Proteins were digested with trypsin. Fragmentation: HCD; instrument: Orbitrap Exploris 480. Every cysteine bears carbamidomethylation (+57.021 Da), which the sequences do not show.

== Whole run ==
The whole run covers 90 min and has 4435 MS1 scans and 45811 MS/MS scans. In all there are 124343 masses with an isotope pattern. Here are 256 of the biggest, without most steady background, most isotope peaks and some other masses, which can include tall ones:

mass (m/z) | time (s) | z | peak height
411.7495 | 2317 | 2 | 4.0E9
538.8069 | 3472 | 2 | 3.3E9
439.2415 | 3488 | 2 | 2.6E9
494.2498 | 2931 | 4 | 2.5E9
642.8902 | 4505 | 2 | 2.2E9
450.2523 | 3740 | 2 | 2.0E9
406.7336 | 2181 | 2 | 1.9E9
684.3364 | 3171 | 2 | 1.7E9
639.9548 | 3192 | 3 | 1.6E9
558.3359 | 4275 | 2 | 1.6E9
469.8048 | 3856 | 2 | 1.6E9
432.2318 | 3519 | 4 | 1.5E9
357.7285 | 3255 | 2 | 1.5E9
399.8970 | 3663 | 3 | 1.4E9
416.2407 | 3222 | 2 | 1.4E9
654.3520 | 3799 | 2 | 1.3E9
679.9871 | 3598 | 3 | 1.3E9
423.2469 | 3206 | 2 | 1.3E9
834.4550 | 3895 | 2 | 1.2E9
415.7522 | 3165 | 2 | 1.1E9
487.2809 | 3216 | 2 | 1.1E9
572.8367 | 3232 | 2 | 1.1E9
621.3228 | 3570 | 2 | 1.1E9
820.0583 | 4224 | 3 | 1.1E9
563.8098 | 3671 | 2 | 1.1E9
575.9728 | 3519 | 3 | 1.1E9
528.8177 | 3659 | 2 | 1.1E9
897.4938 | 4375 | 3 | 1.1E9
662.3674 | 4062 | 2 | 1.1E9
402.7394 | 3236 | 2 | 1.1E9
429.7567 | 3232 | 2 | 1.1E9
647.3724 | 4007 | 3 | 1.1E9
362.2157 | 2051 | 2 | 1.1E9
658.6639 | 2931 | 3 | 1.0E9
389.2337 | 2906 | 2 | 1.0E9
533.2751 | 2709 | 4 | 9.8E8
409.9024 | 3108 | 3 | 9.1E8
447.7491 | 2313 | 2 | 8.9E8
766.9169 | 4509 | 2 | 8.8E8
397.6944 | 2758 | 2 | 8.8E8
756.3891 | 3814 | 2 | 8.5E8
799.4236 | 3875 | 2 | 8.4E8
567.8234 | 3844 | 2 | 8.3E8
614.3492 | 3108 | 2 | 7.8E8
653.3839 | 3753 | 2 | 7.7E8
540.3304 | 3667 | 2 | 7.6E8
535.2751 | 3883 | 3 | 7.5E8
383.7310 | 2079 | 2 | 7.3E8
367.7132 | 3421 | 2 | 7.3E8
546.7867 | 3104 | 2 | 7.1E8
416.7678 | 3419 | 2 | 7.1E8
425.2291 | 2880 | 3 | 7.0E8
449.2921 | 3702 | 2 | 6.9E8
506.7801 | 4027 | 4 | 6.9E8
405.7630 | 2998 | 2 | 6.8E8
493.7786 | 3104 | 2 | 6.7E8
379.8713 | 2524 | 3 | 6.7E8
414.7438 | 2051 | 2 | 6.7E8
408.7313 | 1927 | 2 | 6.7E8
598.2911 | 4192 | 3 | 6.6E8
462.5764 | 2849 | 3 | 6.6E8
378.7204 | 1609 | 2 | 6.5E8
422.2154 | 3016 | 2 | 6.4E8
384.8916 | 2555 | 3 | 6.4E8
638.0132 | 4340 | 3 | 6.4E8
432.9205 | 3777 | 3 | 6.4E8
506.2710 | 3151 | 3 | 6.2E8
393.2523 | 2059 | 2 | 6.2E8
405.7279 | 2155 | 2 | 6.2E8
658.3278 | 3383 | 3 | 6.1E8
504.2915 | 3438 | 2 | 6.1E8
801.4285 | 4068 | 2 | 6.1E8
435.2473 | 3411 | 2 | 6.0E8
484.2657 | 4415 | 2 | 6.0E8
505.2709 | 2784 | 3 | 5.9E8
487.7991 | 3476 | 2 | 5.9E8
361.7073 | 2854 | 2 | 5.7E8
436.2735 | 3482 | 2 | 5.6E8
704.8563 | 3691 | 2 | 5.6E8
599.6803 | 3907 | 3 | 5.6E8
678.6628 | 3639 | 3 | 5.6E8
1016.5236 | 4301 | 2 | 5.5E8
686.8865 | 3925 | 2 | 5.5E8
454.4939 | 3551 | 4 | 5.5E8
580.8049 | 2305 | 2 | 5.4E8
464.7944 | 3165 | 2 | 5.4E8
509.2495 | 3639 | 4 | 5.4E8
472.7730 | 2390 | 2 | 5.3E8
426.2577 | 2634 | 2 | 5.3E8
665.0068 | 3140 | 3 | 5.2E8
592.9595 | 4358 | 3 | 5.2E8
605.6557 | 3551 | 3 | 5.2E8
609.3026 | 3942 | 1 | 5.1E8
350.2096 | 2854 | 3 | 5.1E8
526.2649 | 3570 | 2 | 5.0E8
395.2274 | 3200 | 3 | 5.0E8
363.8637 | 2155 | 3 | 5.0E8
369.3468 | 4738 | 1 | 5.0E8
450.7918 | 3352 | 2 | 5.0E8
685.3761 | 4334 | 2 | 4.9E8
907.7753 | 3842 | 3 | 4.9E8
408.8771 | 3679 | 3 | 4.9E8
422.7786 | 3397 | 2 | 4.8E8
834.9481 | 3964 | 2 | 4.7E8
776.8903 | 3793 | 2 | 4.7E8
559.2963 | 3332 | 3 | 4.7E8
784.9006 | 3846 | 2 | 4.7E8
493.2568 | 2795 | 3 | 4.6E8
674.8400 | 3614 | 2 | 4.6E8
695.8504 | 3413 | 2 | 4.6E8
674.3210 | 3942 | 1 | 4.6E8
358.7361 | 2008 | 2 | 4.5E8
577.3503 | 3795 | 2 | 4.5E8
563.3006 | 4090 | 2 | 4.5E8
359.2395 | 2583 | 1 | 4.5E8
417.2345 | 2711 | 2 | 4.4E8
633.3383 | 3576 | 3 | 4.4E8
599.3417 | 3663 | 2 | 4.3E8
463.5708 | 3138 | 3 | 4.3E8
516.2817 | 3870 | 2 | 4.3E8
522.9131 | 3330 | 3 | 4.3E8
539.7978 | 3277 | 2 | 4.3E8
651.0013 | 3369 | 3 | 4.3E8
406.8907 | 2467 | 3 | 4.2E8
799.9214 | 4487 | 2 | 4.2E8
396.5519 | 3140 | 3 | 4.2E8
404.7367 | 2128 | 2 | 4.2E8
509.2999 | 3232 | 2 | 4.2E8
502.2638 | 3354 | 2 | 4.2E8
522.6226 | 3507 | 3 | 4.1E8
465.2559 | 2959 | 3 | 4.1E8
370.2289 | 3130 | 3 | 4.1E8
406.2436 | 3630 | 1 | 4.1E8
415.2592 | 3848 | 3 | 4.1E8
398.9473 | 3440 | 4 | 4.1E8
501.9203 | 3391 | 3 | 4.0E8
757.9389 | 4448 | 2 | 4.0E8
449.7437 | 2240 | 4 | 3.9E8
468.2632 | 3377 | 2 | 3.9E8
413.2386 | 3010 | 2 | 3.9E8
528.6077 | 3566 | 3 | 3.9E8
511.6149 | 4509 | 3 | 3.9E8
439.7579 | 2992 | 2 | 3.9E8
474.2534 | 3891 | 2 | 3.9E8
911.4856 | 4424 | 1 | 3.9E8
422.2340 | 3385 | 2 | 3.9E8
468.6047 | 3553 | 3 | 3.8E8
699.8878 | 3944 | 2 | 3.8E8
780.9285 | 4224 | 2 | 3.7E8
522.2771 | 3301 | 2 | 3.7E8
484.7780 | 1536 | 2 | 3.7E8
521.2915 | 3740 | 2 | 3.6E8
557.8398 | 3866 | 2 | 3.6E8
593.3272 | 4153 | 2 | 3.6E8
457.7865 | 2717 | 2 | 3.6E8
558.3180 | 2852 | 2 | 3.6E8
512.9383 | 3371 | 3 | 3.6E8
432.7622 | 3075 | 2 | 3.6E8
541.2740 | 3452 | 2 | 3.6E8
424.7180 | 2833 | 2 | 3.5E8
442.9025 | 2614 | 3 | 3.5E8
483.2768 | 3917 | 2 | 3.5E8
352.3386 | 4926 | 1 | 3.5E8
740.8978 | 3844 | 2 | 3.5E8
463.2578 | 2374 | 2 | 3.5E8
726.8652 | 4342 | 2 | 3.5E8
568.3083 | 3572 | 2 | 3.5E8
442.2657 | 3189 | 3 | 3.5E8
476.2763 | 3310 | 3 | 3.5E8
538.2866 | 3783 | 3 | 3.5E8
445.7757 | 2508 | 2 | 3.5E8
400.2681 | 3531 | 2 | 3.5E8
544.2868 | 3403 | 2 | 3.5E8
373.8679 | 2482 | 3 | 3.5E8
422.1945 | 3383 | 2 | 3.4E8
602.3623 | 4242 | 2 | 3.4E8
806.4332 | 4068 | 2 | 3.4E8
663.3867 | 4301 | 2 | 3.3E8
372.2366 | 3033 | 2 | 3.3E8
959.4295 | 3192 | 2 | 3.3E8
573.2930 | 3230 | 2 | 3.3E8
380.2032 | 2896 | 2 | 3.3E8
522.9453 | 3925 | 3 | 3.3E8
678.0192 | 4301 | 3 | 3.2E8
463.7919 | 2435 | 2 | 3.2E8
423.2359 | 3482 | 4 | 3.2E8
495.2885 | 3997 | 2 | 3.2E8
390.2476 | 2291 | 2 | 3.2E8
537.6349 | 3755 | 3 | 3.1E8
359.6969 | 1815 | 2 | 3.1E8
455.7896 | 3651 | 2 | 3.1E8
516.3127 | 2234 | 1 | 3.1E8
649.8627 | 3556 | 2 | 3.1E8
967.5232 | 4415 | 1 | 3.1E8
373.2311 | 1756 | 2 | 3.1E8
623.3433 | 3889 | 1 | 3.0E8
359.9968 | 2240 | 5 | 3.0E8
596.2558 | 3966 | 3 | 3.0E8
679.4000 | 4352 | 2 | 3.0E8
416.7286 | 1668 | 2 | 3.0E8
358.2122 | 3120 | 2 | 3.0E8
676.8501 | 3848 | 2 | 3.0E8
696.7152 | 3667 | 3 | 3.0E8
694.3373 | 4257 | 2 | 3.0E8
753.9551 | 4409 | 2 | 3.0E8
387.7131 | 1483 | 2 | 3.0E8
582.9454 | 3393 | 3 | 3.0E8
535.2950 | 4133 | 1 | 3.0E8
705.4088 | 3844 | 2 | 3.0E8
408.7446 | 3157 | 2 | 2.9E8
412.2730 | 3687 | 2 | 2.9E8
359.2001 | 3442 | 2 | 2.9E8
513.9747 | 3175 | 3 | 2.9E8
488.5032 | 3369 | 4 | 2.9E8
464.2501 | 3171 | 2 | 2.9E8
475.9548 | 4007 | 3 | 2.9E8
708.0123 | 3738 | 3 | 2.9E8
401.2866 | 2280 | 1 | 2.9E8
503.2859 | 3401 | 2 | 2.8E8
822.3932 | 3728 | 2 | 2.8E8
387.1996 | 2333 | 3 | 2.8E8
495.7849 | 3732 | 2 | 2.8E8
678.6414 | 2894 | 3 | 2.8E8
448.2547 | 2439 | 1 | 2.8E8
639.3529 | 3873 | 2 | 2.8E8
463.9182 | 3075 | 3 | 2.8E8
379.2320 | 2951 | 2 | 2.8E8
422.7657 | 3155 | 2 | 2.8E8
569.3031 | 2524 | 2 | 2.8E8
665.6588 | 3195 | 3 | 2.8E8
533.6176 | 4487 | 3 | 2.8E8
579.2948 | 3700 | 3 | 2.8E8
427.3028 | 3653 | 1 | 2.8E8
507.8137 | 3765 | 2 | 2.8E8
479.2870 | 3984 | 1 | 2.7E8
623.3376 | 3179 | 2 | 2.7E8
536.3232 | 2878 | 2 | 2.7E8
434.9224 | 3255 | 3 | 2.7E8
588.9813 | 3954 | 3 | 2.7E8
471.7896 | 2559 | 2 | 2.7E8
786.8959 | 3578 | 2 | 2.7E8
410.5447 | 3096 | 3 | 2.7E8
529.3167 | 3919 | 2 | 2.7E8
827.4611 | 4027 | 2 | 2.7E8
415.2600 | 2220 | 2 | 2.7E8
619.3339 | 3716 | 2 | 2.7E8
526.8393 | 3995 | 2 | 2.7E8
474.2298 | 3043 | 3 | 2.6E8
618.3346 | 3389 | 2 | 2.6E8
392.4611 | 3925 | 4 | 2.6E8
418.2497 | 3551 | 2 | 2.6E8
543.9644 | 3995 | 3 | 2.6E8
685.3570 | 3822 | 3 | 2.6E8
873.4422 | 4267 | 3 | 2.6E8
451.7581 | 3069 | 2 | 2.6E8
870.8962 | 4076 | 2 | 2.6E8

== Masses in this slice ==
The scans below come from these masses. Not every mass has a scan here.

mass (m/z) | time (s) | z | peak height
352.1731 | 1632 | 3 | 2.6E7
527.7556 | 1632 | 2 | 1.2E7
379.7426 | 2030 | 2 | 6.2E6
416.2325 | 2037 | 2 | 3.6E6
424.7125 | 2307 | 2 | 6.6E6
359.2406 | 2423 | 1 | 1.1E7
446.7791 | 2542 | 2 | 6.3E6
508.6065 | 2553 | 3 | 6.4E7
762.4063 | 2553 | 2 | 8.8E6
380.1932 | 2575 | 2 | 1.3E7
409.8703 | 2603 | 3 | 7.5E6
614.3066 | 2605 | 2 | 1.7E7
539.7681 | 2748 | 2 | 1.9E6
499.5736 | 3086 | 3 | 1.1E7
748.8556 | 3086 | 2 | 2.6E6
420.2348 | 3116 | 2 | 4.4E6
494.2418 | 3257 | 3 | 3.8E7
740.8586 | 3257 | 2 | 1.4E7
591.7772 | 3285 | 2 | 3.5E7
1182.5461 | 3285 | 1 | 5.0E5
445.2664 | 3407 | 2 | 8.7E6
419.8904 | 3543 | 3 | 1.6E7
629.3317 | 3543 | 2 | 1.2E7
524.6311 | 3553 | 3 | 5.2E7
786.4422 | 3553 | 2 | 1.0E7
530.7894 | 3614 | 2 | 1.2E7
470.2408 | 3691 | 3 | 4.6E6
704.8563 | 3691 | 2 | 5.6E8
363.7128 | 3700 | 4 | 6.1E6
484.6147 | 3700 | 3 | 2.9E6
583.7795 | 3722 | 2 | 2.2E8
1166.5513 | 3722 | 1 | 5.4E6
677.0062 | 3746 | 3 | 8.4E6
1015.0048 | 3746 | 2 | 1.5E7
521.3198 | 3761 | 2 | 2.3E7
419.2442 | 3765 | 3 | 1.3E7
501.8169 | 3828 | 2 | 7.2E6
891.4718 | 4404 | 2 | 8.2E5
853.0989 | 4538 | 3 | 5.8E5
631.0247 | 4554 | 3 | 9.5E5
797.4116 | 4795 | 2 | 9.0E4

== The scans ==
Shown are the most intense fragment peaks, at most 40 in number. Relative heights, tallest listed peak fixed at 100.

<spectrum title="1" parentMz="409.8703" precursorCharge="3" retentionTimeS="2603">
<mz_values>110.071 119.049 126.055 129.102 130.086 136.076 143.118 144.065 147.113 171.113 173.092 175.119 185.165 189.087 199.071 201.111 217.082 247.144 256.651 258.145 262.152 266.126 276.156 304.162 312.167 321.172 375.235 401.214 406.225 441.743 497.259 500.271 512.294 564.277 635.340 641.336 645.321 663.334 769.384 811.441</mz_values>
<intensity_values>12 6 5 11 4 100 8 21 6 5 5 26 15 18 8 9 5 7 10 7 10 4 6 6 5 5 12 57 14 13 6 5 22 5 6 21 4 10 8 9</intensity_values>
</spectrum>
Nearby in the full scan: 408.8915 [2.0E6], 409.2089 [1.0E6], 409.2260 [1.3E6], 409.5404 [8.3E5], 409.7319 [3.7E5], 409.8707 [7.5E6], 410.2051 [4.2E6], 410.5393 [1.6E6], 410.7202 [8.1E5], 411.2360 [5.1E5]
Call: DTEAGLEHISR
Estimated confidence: firm, 99%
Runners-up: none in contention
Ion assignments:
110.071  immonium H
175.119  y1
189.087  a2
199.071  b2-H2O
217.082  b2
256.651  y4²⁺
262.152  y2
312.167  y5-H2O²⁺
321.172  y5²⁺
375.235  y3
406.225  y7²⁺
441.743  y8²⁺
497.259  y9-H2O²⁺
512.294  y4
641.336  y5
811.441  y7

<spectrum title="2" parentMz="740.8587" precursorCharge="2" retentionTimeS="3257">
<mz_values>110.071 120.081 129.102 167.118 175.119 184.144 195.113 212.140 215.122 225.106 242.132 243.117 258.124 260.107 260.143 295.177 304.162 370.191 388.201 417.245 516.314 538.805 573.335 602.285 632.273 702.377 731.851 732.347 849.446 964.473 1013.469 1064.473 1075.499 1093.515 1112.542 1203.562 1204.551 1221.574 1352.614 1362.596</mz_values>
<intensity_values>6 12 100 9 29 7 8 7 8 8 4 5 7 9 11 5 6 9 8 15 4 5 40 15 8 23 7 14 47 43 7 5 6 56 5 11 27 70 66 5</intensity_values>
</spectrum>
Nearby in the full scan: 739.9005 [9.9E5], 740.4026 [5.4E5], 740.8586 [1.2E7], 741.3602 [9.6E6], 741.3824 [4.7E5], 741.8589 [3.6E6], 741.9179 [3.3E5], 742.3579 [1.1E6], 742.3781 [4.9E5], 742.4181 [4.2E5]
Call: KMQEDFEGVLER
Estimated confidence: firm, 99%
Runners-up: none in contention
Ion assignments:
120.081  immonium F
175.119  y1
242.132  b2-H2O
243.117  b2-NH3
260.107  internal-MQ
260.143  b2
304.162  y2
370.191  b3-H2O
388.201  b3
417.245  y3
516.314  y4
573.335  y5
602.285  y10-H2O²⁺
632.273  b5
702.377  y6
731.851  precursor-H2O²⁺
732.347  precursor-NH3²⁺
849.446  y7
964.473  y8
1064.473  b9
1075.499  y9-H2O
1093.515  y9
1203.562  y10-H2O
1204.551  y10-NH3
1221.574  y10
1352.614  y11

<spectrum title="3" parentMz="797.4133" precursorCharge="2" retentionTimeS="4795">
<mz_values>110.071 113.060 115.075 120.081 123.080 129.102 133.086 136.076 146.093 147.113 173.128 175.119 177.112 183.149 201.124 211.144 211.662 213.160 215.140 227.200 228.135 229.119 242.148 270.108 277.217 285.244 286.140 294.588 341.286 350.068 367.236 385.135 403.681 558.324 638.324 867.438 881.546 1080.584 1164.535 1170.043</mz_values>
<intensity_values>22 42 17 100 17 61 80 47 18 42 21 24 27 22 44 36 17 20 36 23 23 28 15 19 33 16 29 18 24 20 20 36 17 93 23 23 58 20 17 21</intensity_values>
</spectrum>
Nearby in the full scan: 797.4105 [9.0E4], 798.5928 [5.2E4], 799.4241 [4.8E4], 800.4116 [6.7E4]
Call: none found

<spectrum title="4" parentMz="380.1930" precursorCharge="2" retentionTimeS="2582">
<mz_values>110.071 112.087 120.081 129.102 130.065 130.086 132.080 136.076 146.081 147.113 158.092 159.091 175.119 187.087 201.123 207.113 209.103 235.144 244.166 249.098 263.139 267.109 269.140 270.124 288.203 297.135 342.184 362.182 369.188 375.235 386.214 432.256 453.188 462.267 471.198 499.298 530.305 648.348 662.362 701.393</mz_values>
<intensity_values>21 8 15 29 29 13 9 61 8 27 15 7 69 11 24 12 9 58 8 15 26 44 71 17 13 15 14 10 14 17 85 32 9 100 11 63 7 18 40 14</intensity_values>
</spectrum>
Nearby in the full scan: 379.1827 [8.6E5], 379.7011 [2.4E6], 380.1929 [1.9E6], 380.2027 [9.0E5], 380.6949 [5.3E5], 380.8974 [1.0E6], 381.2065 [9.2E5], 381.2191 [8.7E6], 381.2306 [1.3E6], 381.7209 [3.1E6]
Call: none found

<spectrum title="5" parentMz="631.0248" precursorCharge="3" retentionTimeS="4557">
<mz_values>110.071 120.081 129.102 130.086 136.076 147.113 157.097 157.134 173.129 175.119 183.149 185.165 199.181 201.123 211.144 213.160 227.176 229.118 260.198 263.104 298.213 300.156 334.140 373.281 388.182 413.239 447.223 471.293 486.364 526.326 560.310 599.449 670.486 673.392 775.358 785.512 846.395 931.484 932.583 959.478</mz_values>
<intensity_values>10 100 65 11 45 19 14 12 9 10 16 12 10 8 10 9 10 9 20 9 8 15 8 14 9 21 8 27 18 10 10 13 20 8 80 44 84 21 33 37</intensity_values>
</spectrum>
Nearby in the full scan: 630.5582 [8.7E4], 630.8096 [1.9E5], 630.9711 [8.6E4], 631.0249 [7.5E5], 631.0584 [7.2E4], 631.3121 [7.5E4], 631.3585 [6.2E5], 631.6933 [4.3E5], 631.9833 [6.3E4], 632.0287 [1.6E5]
Call: LRDSSTDALFDAILLLK
Estimated confidence: firm, 99%
Runners-up: none in contention
Ion assignments:
120.081  immonium F
129.102  y1-H2O
130.086  y1-NH3
147.113  y1
199.181  internal-IL-CO
227.176  internal-IL
260.198  y2
263.104  internal-FD
298.213  internal-AIL
300.156  internal-DAL
334.140  internal-FDA
373.281  y3
388.182  b7²⁺
413.239  internal-DAIL
447.223  internal-DALF
486.364  y4
599.449  y5
670.486  y6
775.358  b7
785.512  y7
846.395  b8
931.484  a9
932.583  y8
959.478  b9

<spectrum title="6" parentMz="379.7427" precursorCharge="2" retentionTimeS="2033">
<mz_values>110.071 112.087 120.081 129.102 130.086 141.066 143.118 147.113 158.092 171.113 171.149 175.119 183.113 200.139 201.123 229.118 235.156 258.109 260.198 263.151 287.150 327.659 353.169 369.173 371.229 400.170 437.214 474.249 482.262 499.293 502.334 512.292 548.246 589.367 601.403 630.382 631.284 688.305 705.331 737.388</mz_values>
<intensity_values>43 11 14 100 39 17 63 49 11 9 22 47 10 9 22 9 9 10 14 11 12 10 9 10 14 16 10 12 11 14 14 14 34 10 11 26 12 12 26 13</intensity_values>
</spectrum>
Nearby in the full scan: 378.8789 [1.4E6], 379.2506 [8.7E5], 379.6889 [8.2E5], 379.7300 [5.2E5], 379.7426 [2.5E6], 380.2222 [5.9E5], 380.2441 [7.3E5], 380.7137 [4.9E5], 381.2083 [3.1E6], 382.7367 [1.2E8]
Call: KGEALIK
Estimated confidence: fair, 75%
Runners-up: none in contention
Ion assignments:
129.102  y1-H2O
130.086  y1-NH3
147.113  y1
258.109  internal-GEA
260.198  y2
369.173  b4-NH3
371.229  precursor-NH3²⁺
482.262  b5-NH3
499.293  b5
630.382  y6

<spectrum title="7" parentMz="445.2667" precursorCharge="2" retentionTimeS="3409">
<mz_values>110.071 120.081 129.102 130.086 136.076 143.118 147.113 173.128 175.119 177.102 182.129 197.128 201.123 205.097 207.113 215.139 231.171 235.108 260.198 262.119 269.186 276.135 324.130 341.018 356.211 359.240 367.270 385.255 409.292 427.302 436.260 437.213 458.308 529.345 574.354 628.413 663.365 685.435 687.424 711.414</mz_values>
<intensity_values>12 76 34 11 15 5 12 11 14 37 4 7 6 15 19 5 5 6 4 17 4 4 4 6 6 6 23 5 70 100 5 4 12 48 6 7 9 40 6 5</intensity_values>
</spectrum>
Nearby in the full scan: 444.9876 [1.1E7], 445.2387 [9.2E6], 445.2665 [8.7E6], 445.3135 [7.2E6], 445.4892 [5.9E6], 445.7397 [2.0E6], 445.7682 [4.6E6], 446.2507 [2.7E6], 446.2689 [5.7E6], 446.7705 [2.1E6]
Call: GFGVAVIAR
Estimated confidence: firm, 99%
Runners-up: none in contention
Ion assignments:
120.081  immonium F
175.119  y1
177.102  a2
205.097  b2
262.119  b3
359.240  y3
436.260  precursor-H2O²⁺
458.308  y4
529.345  y5
628.413  y6
685.435  y7

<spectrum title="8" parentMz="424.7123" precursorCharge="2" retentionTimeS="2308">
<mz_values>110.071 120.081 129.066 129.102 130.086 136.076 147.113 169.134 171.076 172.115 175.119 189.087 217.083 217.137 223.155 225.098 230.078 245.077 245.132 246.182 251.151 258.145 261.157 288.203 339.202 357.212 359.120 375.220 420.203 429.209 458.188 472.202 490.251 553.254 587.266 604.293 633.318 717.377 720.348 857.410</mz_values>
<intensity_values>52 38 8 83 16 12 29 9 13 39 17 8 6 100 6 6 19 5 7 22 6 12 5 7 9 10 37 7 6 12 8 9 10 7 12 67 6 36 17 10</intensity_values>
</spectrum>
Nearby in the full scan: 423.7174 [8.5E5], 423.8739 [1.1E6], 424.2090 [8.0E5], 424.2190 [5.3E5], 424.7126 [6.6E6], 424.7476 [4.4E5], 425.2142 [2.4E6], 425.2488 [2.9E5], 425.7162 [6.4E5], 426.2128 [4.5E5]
Call: MINDEVK
Estimated confidence: firm, 99%
Runners-up: none in contention
Ion assignments:
129.102  y1-H2O
130.086  y1-NH3
147.113  y1
217.083  internal-DE-CO
217.137  a2
230.078  internal-ND
245.077  internal-DE
245.132  b2
246.182  y2
357.212  y3-H2O
359.120  internal-NDE
375.220  y3
458.188  internal-NDEV
472.202  internal-INDE
490.251  y4
587.266  y5-NH3
604.293  y5
717.377  y6

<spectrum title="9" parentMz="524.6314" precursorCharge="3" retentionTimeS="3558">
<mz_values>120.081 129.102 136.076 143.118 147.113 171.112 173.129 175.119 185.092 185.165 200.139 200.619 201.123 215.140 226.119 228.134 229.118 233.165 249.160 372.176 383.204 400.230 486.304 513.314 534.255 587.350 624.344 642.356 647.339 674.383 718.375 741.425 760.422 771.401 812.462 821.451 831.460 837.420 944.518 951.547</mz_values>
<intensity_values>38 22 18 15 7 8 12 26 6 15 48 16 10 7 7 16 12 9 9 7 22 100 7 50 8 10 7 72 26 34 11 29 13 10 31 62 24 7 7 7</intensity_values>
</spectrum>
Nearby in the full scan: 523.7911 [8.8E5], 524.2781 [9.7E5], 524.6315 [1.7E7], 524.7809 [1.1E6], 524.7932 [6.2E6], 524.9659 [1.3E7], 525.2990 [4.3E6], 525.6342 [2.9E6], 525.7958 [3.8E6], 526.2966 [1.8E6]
Call: FKEEIIAVEIPQR
Estimated confidence: firm, 99%
Runners-up: none in contention
Ion assignments:
120.081  immonium F
143.118  internal-AV-CO
171.112  internal-AV
175.119  y1
200.619  y3²⁺
201.123  internal-VE-CO
226.119  internal-PQ
229.118  internal-VE
372.176  internal-EEI
383.204  y3-NH3
400.230  y3
513.314  y4
534.255  b4
624.344  y5-H2O
642.356  y5
647.339  b5
741.425  y6
760.422  b6
812.462  y7
831.460  b7

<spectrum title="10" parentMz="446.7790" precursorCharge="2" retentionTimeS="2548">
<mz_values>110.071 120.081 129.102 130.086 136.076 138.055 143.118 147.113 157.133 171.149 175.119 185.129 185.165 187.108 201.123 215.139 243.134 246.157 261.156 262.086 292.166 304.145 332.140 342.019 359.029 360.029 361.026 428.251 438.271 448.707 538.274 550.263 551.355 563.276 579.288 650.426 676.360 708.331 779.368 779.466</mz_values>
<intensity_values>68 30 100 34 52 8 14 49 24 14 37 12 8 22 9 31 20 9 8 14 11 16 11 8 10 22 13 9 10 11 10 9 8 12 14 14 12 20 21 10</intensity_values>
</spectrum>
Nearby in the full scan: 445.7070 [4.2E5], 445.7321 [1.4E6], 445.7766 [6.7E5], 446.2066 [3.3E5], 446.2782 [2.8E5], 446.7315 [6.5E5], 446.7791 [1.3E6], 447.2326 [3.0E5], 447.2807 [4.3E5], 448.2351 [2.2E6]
Call: LEVIYKK
Estimated confidence: firm, 99%
Runners-up: none in contention
Ion assignments:
129.102  y1-H2O
130.086  y1-NH3
136.076  immonium Y
147.113  y1
215.139  a2
243.134  b2
438.271  y3
551.355  y4
650.426  y5
779.466  y6

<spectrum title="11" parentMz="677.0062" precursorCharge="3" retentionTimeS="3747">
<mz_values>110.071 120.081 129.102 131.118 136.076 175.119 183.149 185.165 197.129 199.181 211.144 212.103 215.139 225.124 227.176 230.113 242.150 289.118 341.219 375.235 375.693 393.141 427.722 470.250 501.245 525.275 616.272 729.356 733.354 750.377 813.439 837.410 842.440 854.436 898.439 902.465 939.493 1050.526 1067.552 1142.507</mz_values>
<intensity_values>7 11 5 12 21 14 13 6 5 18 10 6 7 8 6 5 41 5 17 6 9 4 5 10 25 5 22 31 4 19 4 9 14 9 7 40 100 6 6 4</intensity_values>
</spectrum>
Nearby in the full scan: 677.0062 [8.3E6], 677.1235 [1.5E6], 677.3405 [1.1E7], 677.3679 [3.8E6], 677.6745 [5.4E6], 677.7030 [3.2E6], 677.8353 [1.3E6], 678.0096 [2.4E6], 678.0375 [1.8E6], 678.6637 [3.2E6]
Call: LQVYNDQTQPLIDYYR
Estimated confidence: firm, 99%
Runners-up: none in contention
Ion assignments:
136.076  immonium Y
175.119  y1
183.149  internal-PL-CO
199.181  internal-LI-CO
211.144  internal-PL
212.103  internal-QT-H2O
225.124  b2-NH3
227.176  internal-LI
230.113  internal-QT
242.150  b2
341.219  b3
393.141  internal-YND
470.250  y7²⁺
501.245  y3
525.275  y8-H2O²⁺
616.272  y4
729.356  y5
733.354  b6
842.440  y6
939.493  y7
1050.526  y8-NH3
1067.552  y8

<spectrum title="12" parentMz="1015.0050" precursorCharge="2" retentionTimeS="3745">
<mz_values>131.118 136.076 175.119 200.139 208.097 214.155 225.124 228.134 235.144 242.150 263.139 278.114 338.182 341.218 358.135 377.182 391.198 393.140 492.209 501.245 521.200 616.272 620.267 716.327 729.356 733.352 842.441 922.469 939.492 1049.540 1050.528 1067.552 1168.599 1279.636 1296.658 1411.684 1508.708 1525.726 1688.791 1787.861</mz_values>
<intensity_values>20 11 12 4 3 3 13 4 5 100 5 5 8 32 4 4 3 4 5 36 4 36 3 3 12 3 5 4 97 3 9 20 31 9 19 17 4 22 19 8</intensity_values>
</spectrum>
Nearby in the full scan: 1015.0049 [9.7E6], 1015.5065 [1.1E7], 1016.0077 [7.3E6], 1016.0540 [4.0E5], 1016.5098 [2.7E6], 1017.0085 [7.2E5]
The same neutral mass as scan 11, in a different charge state and at about the same time. Recurring here: that scan's b6, y1, y3, y4, y5, y6, y7 and y8.
Call: LQVYNDQTQPLIDYYR
Estimated confidence: firm, 99%
Runners-up: none in contention
Ion assignments:
136.076  immonium Y
175.119  y1
200.139  internal-QV-CO
214.155  a2
225.124  b2-NH3
228.134  internal-QV
235.144  internal-VY-CO
242.150  b2
263.139  internal-VY
278.114  internal-YN
338.182  y2
341.218  b3
358.135  internal-NDQ
377.182  internal-VYN
391.198  internal-QVY
393.140  internal-YND
492.209  internal-VYND
501.245  y3
521.200  internal-YNDQ
616.272  y4
716.327  b6-NH3
729.356  y5
733.352  b6
842.441  y6
922.469  y7-NH3
939.492  y7
1049.540  y8-H2O
1050.528  y8-NH3
1067.552  y8
1168.599  y9
1279.636  y10-NH3
1296.658  y10
1411.684  y11
1508.708  y12-NH3
1525.726  y12
1688.791  y13
1787.861  y14

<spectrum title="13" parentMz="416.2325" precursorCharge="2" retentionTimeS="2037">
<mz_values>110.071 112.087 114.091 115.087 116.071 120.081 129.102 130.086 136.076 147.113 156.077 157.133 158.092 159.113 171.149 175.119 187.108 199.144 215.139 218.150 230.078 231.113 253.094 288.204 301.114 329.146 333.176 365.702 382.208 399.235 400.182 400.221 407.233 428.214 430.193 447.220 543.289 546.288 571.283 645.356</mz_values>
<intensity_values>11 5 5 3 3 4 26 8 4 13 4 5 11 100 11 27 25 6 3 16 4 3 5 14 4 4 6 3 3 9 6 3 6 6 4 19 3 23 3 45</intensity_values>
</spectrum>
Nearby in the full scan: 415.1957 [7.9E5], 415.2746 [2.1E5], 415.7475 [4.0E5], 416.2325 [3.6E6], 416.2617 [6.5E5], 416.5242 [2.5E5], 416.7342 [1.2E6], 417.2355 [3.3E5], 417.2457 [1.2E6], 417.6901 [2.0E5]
Call: SVVVNDAK
Estimated confidence: firm, 99%
Runners-up: none in contention
Ion assignments:
129.102  y1-H2O
130.086  y1-NH3
147.113  y1
159.113  a2
171.149  internal-VV-CO
187.108  b2
199.144  internal-VV
218.150  y2
230.078  internal-ND
301.114  internal-NDA
329.146  internal-VND
333.176  y3
400.182  internal-VNDA
428.214  internal-VVND
430.193  y4-NH3
447.220  y4
546.288  y5
645.356  y6

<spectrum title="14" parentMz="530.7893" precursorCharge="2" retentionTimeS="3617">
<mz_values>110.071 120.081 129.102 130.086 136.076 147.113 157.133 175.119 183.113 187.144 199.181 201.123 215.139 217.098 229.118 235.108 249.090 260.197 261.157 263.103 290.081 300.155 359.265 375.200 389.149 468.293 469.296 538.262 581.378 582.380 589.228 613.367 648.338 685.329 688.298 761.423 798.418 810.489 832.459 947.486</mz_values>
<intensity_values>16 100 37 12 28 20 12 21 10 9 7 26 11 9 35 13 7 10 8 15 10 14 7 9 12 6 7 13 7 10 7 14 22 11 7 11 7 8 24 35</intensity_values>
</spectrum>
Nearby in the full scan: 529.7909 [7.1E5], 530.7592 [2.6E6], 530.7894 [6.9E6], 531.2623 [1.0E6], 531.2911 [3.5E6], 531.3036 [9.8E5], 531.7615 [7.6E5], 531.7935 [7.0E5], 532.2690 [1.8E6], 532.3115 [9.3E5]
Call: IDALCEVLK
Estimated confidence: firm, 99%
Runners-up: none in contention
Ion assignments:
129.102  y1-H2O
130.086  y1-NH3
147.113  y1
201.123  a2
229.118  b2
260.197  y2
300.155  b3
359.265  y3
389.149  internal-CEV
648.338  y5
761.423  y6
832.459  y7
947.486  y8

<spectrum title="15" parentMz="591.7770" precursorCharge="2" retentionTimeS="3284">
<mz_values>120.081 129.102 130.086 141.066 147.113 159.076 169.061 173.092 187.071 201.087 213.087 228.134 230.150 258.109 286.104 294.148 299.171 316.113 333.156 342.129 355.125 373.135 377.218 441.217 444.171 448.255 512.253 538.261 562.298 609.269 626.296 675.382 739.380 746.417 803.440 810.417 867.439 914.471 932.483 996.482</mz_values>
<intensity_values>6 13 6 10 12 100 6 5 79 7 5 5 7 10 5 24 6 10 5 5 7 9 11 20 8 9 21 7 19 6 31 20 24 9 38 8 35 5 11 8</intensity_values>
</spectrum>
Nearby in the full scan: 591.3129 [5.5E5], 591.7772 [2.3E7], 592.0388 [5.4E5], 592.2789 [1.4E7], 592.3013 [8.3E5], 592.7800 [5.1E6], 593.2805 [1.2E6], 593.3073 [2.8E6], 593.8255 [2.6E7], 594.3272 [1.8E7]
Call: DAEGALNAFM[+15.9949]K
Estimated confidence: firm, 99%
Runners-up: none in contention
Ion assignments:
120.081  immonium F
129.102  y1-H2O
130.086  y1-NH3
147.113  y1
159.076  a2
169.061  b2-H2O
173.092  internal-AE-CO
187.071  b2
201.087  internal-AE
228.134  internal-LN
230.150  y2-CH4SO
258.109  internal-AEG
294.148  y2
299.171  internal-ALN
316.113  b3
333.156  internal-NAF
355.125  b4-H2O
373.135  b4
377.218  y3-CH4SO
441.217  y3
444.171  b5
448.255  y4-CH4SO
512.253  y4
562.298  y5-CH4SO
609.269  y5-NH3
626.296  y5
675.382  y6-CH4SO
739.380  y6
746.417  y7-CH4SO
803.440  y8-CH4SO
810.417  y7
867.439  y8
932.483  y9-CH4SO
996.482  y9

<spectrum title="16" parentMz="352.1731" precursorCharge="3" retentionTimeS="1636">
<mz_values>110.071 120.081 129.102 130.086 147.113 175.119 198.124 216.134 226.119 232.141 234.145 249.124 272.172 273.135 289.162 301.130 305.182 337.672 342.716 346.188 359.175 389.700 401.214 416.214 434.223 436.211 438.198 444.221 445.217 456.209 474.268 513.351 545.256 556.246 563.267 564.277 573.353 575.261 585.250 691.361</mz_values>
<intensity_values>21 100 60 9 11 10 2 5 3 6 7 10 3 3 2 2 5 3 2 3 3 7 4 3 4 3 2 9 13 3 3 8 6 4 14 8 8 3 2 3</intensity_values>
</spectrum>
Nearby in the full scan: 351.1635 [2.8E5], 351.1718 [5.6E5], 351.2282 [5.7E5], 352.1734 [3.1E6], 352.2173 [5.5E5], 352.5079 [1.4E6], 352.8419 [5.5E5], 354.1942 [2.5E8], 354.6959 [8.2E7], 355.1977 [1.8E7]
Call: FESKEEASK
Estimated confidence: firm, 99%
Runners-up: none in contention
Ion assignments:
120.081  immonium F
129.102  y1-H2O
130.086  y1-NH3
147.113  y1
216.134  y2-H2O
234.145  y2
249.124  a2
273.135  y5-H2O²⁺
305.182  y3
337.672  y6-NH3²⁺
346.188  y6²⁺
389.700  y7²⁺
416.214  y4-H2O
434.223  y4
445.217  y8-H2O²⁺
545.256  y5-H2O
563.267  y5
691.361  y6

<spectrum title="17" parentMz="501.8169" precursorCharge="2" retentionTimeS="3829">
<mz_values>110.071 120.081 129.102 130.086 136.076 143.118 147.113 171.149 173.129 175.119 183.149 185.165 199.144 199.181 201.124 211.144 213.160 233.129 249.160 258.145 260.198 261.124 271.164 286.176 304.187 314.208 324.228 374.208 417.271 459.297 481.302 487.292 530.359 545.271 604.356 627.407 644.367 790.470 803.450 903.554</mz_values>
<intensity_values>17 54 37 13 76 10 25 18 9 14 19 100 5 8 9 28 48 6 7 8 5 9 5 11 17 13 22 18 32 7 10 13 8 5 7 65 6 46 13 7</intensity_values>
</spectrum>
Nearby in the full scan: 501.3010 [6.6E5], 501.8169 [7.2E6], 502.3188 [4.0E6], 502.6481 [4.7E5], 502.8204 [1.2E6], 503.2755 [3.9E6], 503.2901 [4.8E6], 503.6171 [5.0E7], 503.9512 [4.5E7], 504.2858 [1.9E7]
Call: none found

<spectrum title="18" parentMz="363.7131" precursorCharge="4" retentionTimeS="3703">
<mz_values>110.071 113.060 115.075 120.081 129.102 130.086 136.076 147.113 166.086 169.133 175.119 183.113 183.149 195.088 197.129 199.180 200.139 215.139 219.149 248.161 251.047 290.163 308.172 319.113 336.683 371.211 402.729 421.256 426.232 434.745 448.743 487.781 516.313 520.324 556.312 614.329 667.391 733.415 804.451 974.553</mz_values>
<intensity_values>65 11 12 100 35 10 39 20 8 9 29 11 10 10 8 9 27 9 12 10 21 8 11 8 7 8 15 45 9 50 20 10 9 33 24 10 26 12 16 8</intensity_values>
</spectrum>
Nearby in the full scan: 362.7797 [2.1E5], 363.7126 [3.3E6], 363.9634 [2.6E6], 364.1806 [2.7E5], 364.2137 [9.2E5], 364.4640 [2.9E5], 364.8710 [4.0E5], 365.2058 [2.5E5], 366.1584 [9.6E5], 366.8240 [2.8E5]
Call: LNIHGIHFVFVR
Estimated confidence: firm, 99%
Runners-up: none in contention
Ion assignments:
110.071  immonium H
120.081  immonium F
175.119  y1
195.088  internal-HG
200.139  a2
308.172  internal-IHG
371.211  y9³⁺
402.729  y6²⁺
421.256  y3
487.781  y8²⁺
520.324  y4
556.312  y9²⁺
667.391  y5
804.451  y6
974.553  y8

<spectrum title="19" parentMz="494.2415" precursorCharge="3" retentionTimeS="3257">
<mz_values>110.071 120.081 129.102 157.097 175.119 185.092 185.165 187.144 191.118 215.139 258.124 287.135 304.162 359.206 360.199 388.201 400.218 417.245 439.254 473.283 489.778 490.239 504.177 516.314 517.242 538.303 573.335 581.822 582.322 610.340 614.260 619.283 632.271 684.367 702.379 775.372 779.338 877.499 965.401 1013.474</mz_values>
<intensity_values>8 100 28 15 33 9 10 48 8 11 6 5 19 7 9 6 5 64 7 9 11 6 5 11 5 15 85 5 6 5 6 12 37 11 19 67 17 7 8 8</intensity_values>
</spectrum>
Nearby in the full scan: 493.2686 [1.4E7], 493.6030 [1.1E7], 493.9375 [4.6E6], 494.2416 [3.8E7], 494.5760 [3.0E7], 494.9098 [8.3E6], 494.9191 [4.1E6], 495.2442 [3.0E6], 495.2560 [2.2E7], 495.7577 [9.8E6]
Same neutral mass as scan 2, at another charge and at about the same time. Shared peaks include scan 2's b3, b5, y1, y2, y3, y4, y5 and y6.
Call: KMQEDFEGVLER
Estimated confidence: firm, 99%
Runners-up: none in contention
Ion assignments:
120.081  immonium F
129.102  internal-GV-CO
157.097  internal-GV
175.119  y1
287.135  y2-NH3
304.162  y2
388.201  b3
400.218  y3-NH3
417.245  y3
504.177  internal-MQED
516.314  y4
517.242  b4
573.335  y5
614.260  b5-H2O
632.271  b5
684.367  y6-H2O
702.379  y6
779.338  b6
965.401  b8

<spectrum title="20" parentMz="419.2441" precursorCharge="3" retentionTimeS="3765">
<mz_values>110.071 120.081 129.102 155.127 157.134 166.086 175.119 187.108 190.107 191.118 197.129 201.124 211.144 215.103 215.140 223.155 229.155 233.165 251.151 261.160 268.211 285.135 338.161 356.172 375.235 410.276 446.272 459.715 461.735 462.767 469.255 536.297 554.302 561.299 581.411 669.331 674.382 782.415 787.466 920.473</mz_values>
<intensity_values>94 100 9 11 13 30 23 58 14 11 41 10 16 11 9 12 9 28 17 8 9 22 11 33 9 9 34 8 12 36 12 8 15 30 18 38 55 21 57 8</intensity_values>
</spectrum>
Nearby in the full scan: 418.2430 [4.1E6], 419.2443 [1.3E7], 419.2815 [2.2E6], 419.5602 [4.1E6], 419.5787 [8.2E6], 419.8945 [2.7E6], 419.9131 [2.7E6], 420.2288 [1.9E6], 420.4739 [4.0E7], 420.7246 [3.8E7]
Call: IAFHLLDASIR
Estimated confidence: firm, 99%
Runners-up: none in contention
Ion assignments:
110.071  immonium H
120.081  immonium F
157.134  a2
175.119  y1
201.124  internal-SI
223.155  internal-HL-CO
251.151  internal-HL
285.135  internal-FH
356.172  internal-AFH
375.235  y3
446.272  y4
462.767  y8²⁺
469.255  b4
536.297  y9²⁺
561.299  y5
674.382  y6
787.466  y7

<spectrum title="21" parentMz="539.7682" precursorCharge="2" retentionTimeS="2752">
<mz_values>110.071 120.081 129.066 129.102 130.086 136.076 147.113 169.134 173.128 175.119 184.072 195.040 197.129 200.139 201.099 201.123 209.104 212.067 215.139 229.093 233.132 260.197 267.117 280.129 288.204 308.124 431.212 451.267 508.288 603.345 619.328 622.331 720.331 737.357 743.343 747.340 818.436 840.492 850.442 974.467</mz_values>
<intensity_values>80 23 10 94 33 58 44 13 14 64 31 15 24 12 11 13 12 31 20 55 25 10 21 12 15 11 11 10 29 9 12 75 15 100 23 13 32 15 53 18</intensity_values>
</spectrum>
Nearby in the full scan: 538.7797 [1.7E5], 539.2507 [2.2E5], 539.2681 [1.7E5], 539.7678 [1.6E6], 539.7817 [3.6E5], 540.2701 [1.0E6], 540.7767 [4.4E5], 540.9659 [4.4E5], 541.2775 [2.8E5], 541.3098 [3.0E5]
Call: NNLDNGYIR
Estimated confidence: firm, 99%
Runners-up: none in contention
Ion assignments:
136.076  immonium Y
175.119  y1
201.099  a2
212.067  b2-NH3
229.093  b2
288.204  y2
451.267  y3
508.288  y4
622.331  y5
720.331  y6-NH3
737.357  y6
850.442  y7

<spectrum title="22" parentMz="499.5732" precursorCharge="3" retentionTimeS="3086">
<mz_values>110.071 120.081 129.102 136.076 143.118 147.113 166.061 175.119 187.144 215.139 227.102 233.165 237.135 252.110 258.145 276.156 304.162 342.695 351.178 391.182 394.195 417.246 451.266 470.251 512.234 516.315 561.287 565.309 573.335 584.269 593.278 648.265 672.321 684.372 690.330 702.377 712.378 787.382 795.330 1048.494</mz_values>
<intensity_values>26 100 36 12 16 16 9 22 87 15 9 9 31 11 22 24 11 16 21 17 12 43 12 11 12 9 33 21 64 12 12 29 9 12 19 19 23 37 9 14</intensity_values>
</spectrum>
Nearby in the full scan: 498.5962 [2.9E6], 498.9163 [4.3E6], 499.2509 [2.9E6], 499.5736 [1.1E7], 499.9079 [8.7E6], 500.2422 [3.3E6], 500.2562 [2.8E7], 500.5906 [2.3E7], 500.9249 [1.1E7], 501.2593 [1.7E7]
Against scan 2, this peptide measures about 15.99 Da heavier. The peaks in common include that scan's y1, y2, y3, y4, y5 and y6. Shifted by that mass: scan 2's b5 to 648.265.
Call: KM[+15.9949]QEDFEGVLER
Estimated confidence: firm, 99%
Runners-up: none in contention
Ion assignments:
120.081  immonium F
175.119  y1
304.162  y2
417.246  y3
516.315  y4
573.335  y5
584.269  b5-CH4SO
648.265  b5
684.372  y6-H2O
702.377  y6
795.330  b6

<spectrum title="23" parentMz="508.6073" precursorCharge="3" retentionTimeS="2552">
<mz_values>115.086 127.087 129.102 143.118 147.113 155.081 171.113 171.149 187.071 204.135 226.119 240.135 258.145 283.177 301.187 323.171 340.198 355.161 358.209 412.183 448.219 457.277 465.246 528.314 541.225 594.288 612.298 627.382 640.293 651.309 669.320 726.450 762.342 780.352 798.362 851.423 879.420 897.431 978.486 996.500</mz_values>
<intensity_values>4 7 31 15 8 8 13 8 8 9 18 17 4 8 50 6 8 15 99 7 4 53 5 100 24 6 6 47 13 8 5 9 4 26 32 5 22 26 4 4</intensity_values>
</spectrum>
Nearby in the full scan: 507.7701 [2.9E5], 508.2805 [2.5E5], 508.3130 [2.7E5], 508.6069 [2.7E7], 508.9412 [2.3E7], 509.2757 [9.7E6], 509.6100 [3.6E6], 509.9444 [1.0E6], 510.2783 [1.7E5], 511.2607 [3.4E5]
Call: EKPQEGEVVAVGPGK
Estimated confidence: firm, 99%
Runners-up: none in contention
Ion assignments:
127.087  internal-GP-CO
129.102  y1-H2O
143.118  internal-VA-CO
147.113  y1
155.081  internal-GP
171.113  internal-VA
187.071  internal-EG
204.135  y2
226.119  internal-PQ
240.135  b2-H2O
258.145  b2
283.177  y3-H2O
301.187  y3
340.198  y4-H2O
355.161  internal-PQE
358.209  y4
412.183  internal-PQEG
457.277  y5
465.246  b4-H2O
528.314  y6
541.225  internal-PQEGE
594.288  b5-H2O
612.298  b5
627.382  y7
640.293  internal-PQEGEV
651.309  b6-H2O
669.320  b6
726.450  y8
780.352  b7-H2O
798.362  b7
879.420  b8-H2O
897.431  b8
978.486  b9-H2O
996.500  b9

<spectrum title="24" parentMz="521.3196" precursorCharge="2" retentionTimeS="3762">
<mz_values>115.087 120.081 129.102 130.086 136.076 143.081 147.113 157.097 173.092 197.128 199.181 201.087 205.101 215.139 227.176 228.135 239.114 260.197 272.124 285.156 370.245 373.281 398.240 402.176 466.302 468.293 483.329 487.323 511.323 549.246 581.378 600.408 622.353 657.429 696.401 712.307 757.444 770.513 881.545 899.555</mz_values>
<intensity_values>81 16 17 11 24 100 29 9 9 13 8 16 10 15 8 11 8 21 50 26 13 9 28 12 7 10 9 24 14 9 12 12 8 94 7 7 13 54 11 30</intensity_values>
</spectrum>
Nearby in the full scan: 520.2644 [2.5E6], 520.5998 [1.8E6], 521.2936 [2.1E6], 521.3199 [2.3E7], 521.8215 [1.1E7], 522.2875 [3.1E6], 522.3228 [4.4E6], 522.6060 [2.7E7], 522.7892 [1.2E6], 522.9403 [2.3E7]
Call: AAELGLNILK
Estimated confidence: firm, 99%
Runners-up: none in contention
Ion assignments:
115.087  a2
129.102  y1-H2O
130.086  y1-NH3
143.081  b2
147.113  y1
173.092  internal-AE-CO
199.181  internal-IL-CO
201.087  internal-AE
227.176  internal-IL
228.135  internal-LN
260.197  y2
272.124  b3
285.156  internal-GLN
373.281  y3
398.240  internal-LGLN
487.323  y4
600.408  y5
657.429  y6
770.513  y7
881.545  y8-H2O
899.555  y8

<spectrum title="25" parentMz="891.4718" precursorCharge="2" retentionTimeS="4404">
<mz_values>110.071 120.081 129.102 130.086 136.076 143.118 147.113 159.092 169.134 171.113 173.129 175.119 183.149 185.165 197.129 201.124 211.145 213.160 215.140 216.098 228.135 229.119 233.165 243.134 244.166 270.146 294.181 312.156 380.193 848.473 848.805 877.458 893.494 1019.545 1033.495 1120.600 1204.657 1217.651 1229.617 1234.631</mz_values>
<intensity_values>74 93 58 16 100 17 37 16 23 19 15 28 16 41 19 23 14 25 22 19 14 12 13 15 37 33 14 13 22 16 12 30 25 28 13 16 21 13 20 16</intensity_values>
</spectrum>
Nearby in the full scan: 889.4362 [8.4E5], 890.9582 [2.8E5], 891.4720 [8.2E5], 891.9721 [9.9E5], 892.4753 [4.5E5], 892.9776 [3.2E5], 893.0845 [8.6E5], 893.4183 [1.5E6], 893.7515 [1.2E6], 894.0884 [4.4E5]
Call: STVFLNTPSFLEELGK
Estimated confidence: fair, 70%
Runners-up: none in contention
Ion assignments:
120.081  immonium F
129.102  y1-H2O
130.086  y1-NH3
147.113  y1
270.146  b3-H2O
1019.545  y9
1120.600  y10
1234.631  y11

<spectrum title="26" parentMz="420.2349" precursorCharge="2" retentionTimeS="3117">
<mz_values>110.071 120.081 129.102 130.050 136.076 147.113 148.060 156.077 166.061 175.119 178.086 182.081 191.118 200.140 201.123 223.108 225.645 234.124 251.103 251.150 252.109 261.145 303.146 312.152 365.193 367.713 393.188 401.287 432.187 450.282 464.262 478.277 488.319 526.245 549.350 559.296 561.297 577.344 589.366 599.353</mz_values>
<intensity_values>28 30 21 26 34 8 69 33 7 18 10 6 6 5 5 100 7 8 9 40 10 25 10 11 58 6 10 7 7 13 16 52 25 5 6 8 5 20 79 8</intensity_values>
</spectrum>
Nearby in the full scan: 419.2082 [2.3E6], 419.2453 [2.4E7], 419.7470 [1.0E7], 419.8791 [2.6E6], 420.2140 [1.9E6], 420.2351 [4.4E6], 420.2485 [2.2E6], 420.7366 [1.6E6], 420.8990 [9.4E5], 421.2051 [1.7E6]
Call: SYTSLLR
Estimated confidence: good, 90%
Runners-up: none in contention
Ion assignments:
136.076  immonium Y
175.119  y1
223.108  a2
251.103  b2
367.713  y6-H2O²⁺
401.287  y3
488.319  y4
589.366  y5

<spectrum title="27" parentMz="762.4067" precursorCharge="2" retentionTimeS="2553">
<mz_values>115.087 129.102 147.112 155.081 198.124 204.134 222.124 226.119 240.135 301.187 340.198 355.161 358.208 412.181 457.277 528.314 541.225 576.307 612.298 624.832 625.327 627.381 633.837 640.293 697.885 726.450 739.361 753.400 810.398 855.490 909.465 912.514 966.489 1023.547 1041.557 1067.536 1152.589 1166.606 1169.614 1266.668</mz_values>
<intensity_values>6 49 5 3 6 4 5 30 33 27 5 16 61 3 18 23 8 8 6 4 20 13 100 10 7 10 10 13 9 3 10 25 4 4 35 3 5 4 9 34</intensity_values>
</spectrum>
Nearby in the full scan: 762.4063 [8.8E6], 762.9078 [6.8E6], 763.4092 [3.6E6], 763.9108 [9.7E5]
The same neutral mass as scan 23, at another charge and at about the same time. The peaks in common include that scan's y1, y2, y3, y4, y5, y6, y7 and y8.
Call: EKPQEGEVVAVGPGK
Estimated confidence: firm, 99%
Runners-up: none in contention
Ion assignments:
129.102  y1-H2O
147.112  y1
155.081  internal-GP
198.124  internal-PQ-CO
204.134  y2
226.119  internal-PQ
240.135  b2-H2O
301.187  y3
340.198  y4-H2O
355.161  internal-PQE
358.208  y4
412.181  internal-PQEG
457.277  y5
528.314  y6
541.225  internal-PQEGE
576.307  y12-H2O²⁺
612.298  b5
624.832  y13-H2O²⁺
625.327  y13-NH3²⁺
627.381  y7
633.837  y13²⁺
640.293  internal-PQEGEV
697.885  y14²⁺
726.450  y8
753.400  precursor-H2O²⁺
855.490  y9
912.514  y10
1023.547  y11-H2O
1041.557  y11
1067.536  b10
1152.589  y12-NH3
1166.606  b11
1169.614  y12
1266.668  y13

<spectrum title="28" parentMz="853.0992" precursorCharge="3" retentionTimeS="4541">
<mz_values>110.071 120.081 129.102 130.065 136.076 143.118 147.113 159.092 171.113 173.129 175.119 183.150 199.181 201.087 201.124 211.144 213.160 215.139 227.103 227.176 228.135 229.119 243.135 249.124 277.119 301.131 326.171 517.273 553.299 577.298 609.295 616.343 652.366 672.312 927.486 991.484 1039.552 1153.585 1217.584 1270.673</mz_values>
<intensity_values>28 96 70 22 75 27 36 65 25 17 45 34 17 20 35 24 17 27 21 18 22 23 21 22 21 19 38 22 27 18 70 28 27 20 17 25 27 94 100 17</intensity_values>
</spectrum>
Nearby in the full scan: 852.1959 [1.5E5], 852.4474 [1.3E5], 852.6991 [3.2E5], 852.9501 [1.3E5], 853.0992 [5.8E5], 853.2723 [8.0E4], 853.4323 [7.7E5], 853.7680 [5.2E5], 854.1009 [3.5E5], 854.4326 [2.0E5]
Call: GIWNFAPIDLNVPEDM[+15.9949]IVENVR
Estimated confidence: good, 90%
Runners-up: none in contention
Ion assignments:
120.081  immonium F
143.118  a2
159.092  immonium W
171.113  b2
175.119  y1
326.171  internal-PID
517.273  y4
553.299  internal-PIDLN
577.298  y10-CH4SO²⁺
609.295  y10²⁺
616.343  y5
652.366  internal-PIDLNV
672.312  b6-NH3
927.486  y8-CH4SO
991.484  y8
1153.585  y10-CH4SO
1217.584  y10

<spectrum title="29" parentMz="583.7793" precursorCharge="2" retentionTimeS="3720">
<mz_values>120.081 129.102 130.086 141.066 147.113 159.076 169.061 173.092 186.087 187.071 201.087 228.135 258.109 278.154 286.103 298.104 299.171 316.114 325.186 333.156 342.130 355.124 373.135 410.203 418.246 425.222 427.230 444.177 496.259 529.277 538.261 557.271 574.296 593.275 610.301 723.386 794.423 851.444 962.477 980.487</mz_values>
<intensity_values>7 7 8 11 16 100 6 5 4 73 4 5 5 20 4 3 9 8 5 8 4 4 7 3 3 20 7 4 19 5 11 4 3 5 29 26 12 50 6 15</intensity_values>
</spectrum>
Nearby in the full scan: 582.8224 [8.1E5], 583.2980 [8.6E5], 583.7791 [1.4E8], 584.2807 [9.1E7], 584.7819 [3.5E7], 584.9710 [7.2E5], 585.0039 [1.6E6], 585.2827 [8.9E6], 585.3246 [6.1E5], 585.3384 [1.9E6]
Relative to scan 15, this peptide measures about 16.00 Da lighter. Shared peaks include scan 15's b2, b3, b4, b5 and y1. Moved by the same mass: that scan's y2 to 278.154, y3 to 425.222, y4 to 496.259, y5 to 610.301, y6 to 723.386.
Call: DAEGALNAFMK
Estimated confidence: firm, 99%
Runners-up: none in contention
Ion assignments:
120.081  immonium F
129.102  y1-H2O
130.086  y1-NH3
147.113  y1
159.076  a2
169.061  b2-H2O
173.092  internal-AE-CO
186.087  internal-NA
187.071  b2
201.087  internal-AE
228.135  internal-LN
258.109  internal-AEG
278.154  y2
298.104  b3-H2O
299.171  internal-ALN
316.114  b3
333.156  internal-NAF
355.124  b4-H2O
373.135  b4
425.222  y3
444.177  b5
496.259  y4
593.275  y5-NH3
610.301  y5
723.386  y6
794.423  y7
851.444  y8
962.477  y9-H2O
980.487  y9

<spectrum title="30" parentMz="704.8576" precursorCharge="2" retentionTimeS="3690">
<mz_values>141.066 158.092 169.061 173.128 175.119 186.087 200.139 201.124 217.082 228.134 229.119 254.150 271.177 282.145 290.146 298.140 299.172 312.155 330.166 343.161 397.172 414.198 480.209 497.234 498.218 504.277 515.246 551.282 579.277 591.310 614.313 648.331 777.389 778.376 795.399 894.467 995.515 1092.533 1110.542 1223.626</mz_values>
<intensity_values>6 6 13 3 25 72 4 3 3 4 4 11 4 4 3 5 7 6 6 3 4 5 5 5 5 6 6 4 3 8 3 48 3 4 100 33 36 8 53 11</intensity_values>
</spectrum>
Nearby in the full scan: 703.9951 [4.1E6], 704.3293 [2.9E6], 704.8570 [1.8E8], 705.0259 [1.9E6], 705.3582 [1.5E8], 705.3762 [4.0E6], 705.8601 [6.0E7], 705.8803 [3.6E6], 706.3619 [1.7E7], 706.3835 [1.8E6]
Call: ANIDTVFGSTLDR
Estimated confidence: firm, 99%
Runners-up: none in contention
Ion assignments:
158.092  a2
169.061  b2-NH3
173.128  internal-TV-CO
175.119  y1
186.087  b2
200.139  internal-NI-CO
201.124  internal-TV
217.082  internal-DT
228.134  internal-NI
229.119  internal-ID
271.177  a3
282.145  b3-NH3
290.146  y2
299.172  b3
312.155  internal-IDT-H2O
330.166  internal-IDT
343.161  internal-NID
397.172  b4-NH3
414.198  b4
497.234  b5-H2O
498.218  b5-NH3
504.277  y4
515.246  b5
591.310  y5
614.313  b6
648.331  y6
777.389  y7-H2O
778.376  y7-NH3
795.399  y7
894.467  y8
995.515  y9
1092.533  y10-H2O
1110.542  y10
1223.626  y11

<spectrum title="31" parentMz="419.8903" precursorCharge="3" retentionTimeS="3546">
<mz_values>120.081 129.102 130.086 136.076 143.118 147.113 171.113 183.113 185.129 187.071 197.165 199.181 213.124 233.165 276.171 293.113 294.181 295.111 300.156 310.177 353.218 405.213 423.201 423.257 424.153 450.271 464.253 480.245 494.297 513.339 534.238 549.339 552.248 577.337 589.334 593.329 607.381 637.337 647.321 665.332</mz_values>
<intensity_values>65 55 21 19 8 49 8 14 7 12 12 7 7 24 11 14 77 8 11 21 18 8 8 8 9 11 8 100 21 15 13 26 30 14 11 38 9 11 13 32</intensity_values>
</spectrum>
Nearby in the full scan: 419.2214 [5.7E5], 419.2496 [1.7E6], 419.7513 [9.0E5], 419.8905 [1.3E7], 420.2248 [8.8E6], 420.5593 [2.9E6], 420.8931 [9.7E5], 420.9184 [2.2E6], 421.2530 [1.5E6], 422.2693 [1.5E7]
Call: KMYELLGEFK
Estimated confidence: firm, 99%
Runners-up: none in contention
Ion assignments:
120.081  immonium F
129.102  y1-H2O
130.086  y1-NH3
136.076  immonium Y
143.118  internal-LG-CO
147.113  y1
171.113  internal-LG
187.071  internal-GE
276.171  y2-H2O
293.113  internal-YE
294.181  y2
295.111  internal-MY
300.156  internal-LGE
405.213  y3-H2O
423.201  b3
424.153  internal-MYE
480.245  y4
534.238  b4-H2O
552.248  b4
593.329  y5
637.337  a5
647.321  b5-H2O
665.332  b5

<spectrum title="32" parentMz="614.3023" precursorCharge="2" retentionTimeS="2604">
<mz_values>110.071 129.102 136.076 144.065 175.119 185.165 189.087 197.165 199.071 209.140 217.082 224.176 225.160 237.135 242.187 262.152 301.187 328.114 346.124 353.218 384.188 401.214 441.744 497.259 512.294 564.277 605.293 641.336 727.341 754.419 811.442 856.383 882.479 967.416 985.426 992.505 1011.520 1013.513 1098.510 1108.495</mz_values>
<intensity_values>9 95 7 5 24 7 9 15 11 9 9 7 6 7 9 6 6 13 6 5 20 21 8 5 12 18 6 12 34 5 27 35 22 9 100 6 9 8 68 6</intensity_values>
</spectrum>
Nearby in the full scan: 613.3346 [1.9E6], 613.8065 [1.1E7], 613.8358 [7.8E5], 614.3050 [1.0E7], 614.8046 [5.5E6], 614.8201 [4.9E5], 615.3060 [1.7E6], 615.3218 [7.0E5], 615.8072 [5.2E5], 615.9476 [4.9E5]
Same neutral mass as scan 1, in a different charge state and at about the same time. The peaks in common include scan 1's b2, y1, y2, y4, y5, y7 and y8²⁺.
Call: DTEAGLEHISR
Estimated confidence: firm, 99%
Runners-up: none in contention
Ion assignments:
110.071  immonium H
175.119  y1
189.087  a2
199.071  b2-H2O
217.082  b2
262.152  y2
328.114  b3-H2O
346.124  b3
441.744  y8²⁺
497.259  y9-H2O²⁺
512.294  y4
605.293  precursor-H2O²⁺
641.336  y5
754.419  y6
811.442  y7
882.479  y8
1011.520  y9

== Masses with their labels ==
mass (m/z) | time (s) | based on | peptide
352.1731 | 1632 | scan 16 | FESKEEASK
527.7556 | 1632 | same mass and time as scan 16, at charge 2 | FESKEEASK
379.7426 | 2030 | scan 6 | KGEALIK (uncertain)
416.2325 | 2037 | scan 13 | SVVVNDAK
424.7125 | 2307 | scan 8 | MINDEVK
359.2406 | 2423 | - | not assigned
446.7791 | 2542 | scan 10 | LEVIYKK
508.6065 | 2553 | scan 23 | EKPQEGEVVAVGPGK
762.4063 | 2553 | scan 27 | EKPQEGEVVAVGPGK
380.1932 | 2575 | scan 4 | not assigned
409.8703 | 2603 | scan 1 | DTEAGLEHISR
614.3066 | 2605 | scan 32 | DTEAGLEHISR
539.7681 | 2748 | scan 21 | NNLDNGYIR
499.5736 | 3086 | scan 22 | KM[+15.9949]QEDFEGVLER
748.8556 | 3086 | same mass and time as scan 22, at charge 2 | KM[+15.9949]QEDFEGVLER
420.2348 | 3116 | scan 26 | SYTSLLR
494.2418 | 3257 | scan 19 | KMQEDFEGVLER
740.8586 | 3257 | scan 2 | KMQEDFEGVLER
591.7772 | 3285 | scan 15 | DAEGALNAFM[+15.9949]K
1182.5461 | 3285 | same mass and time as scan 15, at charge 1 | DAEGALNAFM[+15.9949]K
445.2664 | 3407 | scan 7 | GFGVAVIAR
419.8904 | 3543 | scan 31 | KMYELLGEFK
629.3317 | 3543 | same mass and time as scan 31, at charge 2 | KMYELLGEFK
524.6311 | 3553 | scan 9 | FKEEIIAVEIPQR
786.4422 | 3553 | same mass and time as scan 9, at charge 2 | FKEEIIAVEIPQR
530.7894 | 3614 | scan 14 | IDALCEVLK
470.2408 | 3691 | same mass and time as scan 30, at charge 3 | ANIDTVFGSTLDR
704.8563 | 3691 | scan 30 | ANIDTVFGSTLDR
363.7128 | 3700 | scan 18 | LNIHGIHFVFVR
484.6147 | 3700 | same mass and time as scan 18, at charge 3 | LNIHGIHFVFVR
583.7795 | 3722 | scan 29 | DAEGALNAFMK
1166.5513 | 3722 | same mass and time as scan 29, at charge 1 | DAEGALNAFMK
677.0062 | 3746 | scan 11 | LQVYNDQTQPLIDYYR
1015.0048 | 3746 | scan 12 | LQVYNDQTQPLIDYYR
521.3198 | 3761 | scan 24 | AAELGLNILK
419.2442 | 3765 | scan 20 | IAFHLLDASIR
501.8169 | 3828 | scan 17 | not assigned
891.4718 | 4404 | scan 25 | STVFLNTPSFLEELGK (uncertain)
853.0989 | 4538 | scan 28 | GIWNFAPIDLNVPEDM[+15.9949]IVENVR
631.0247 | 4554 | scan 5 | LRDSSTDALFDAILLLK
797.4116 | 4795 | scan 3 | not assigned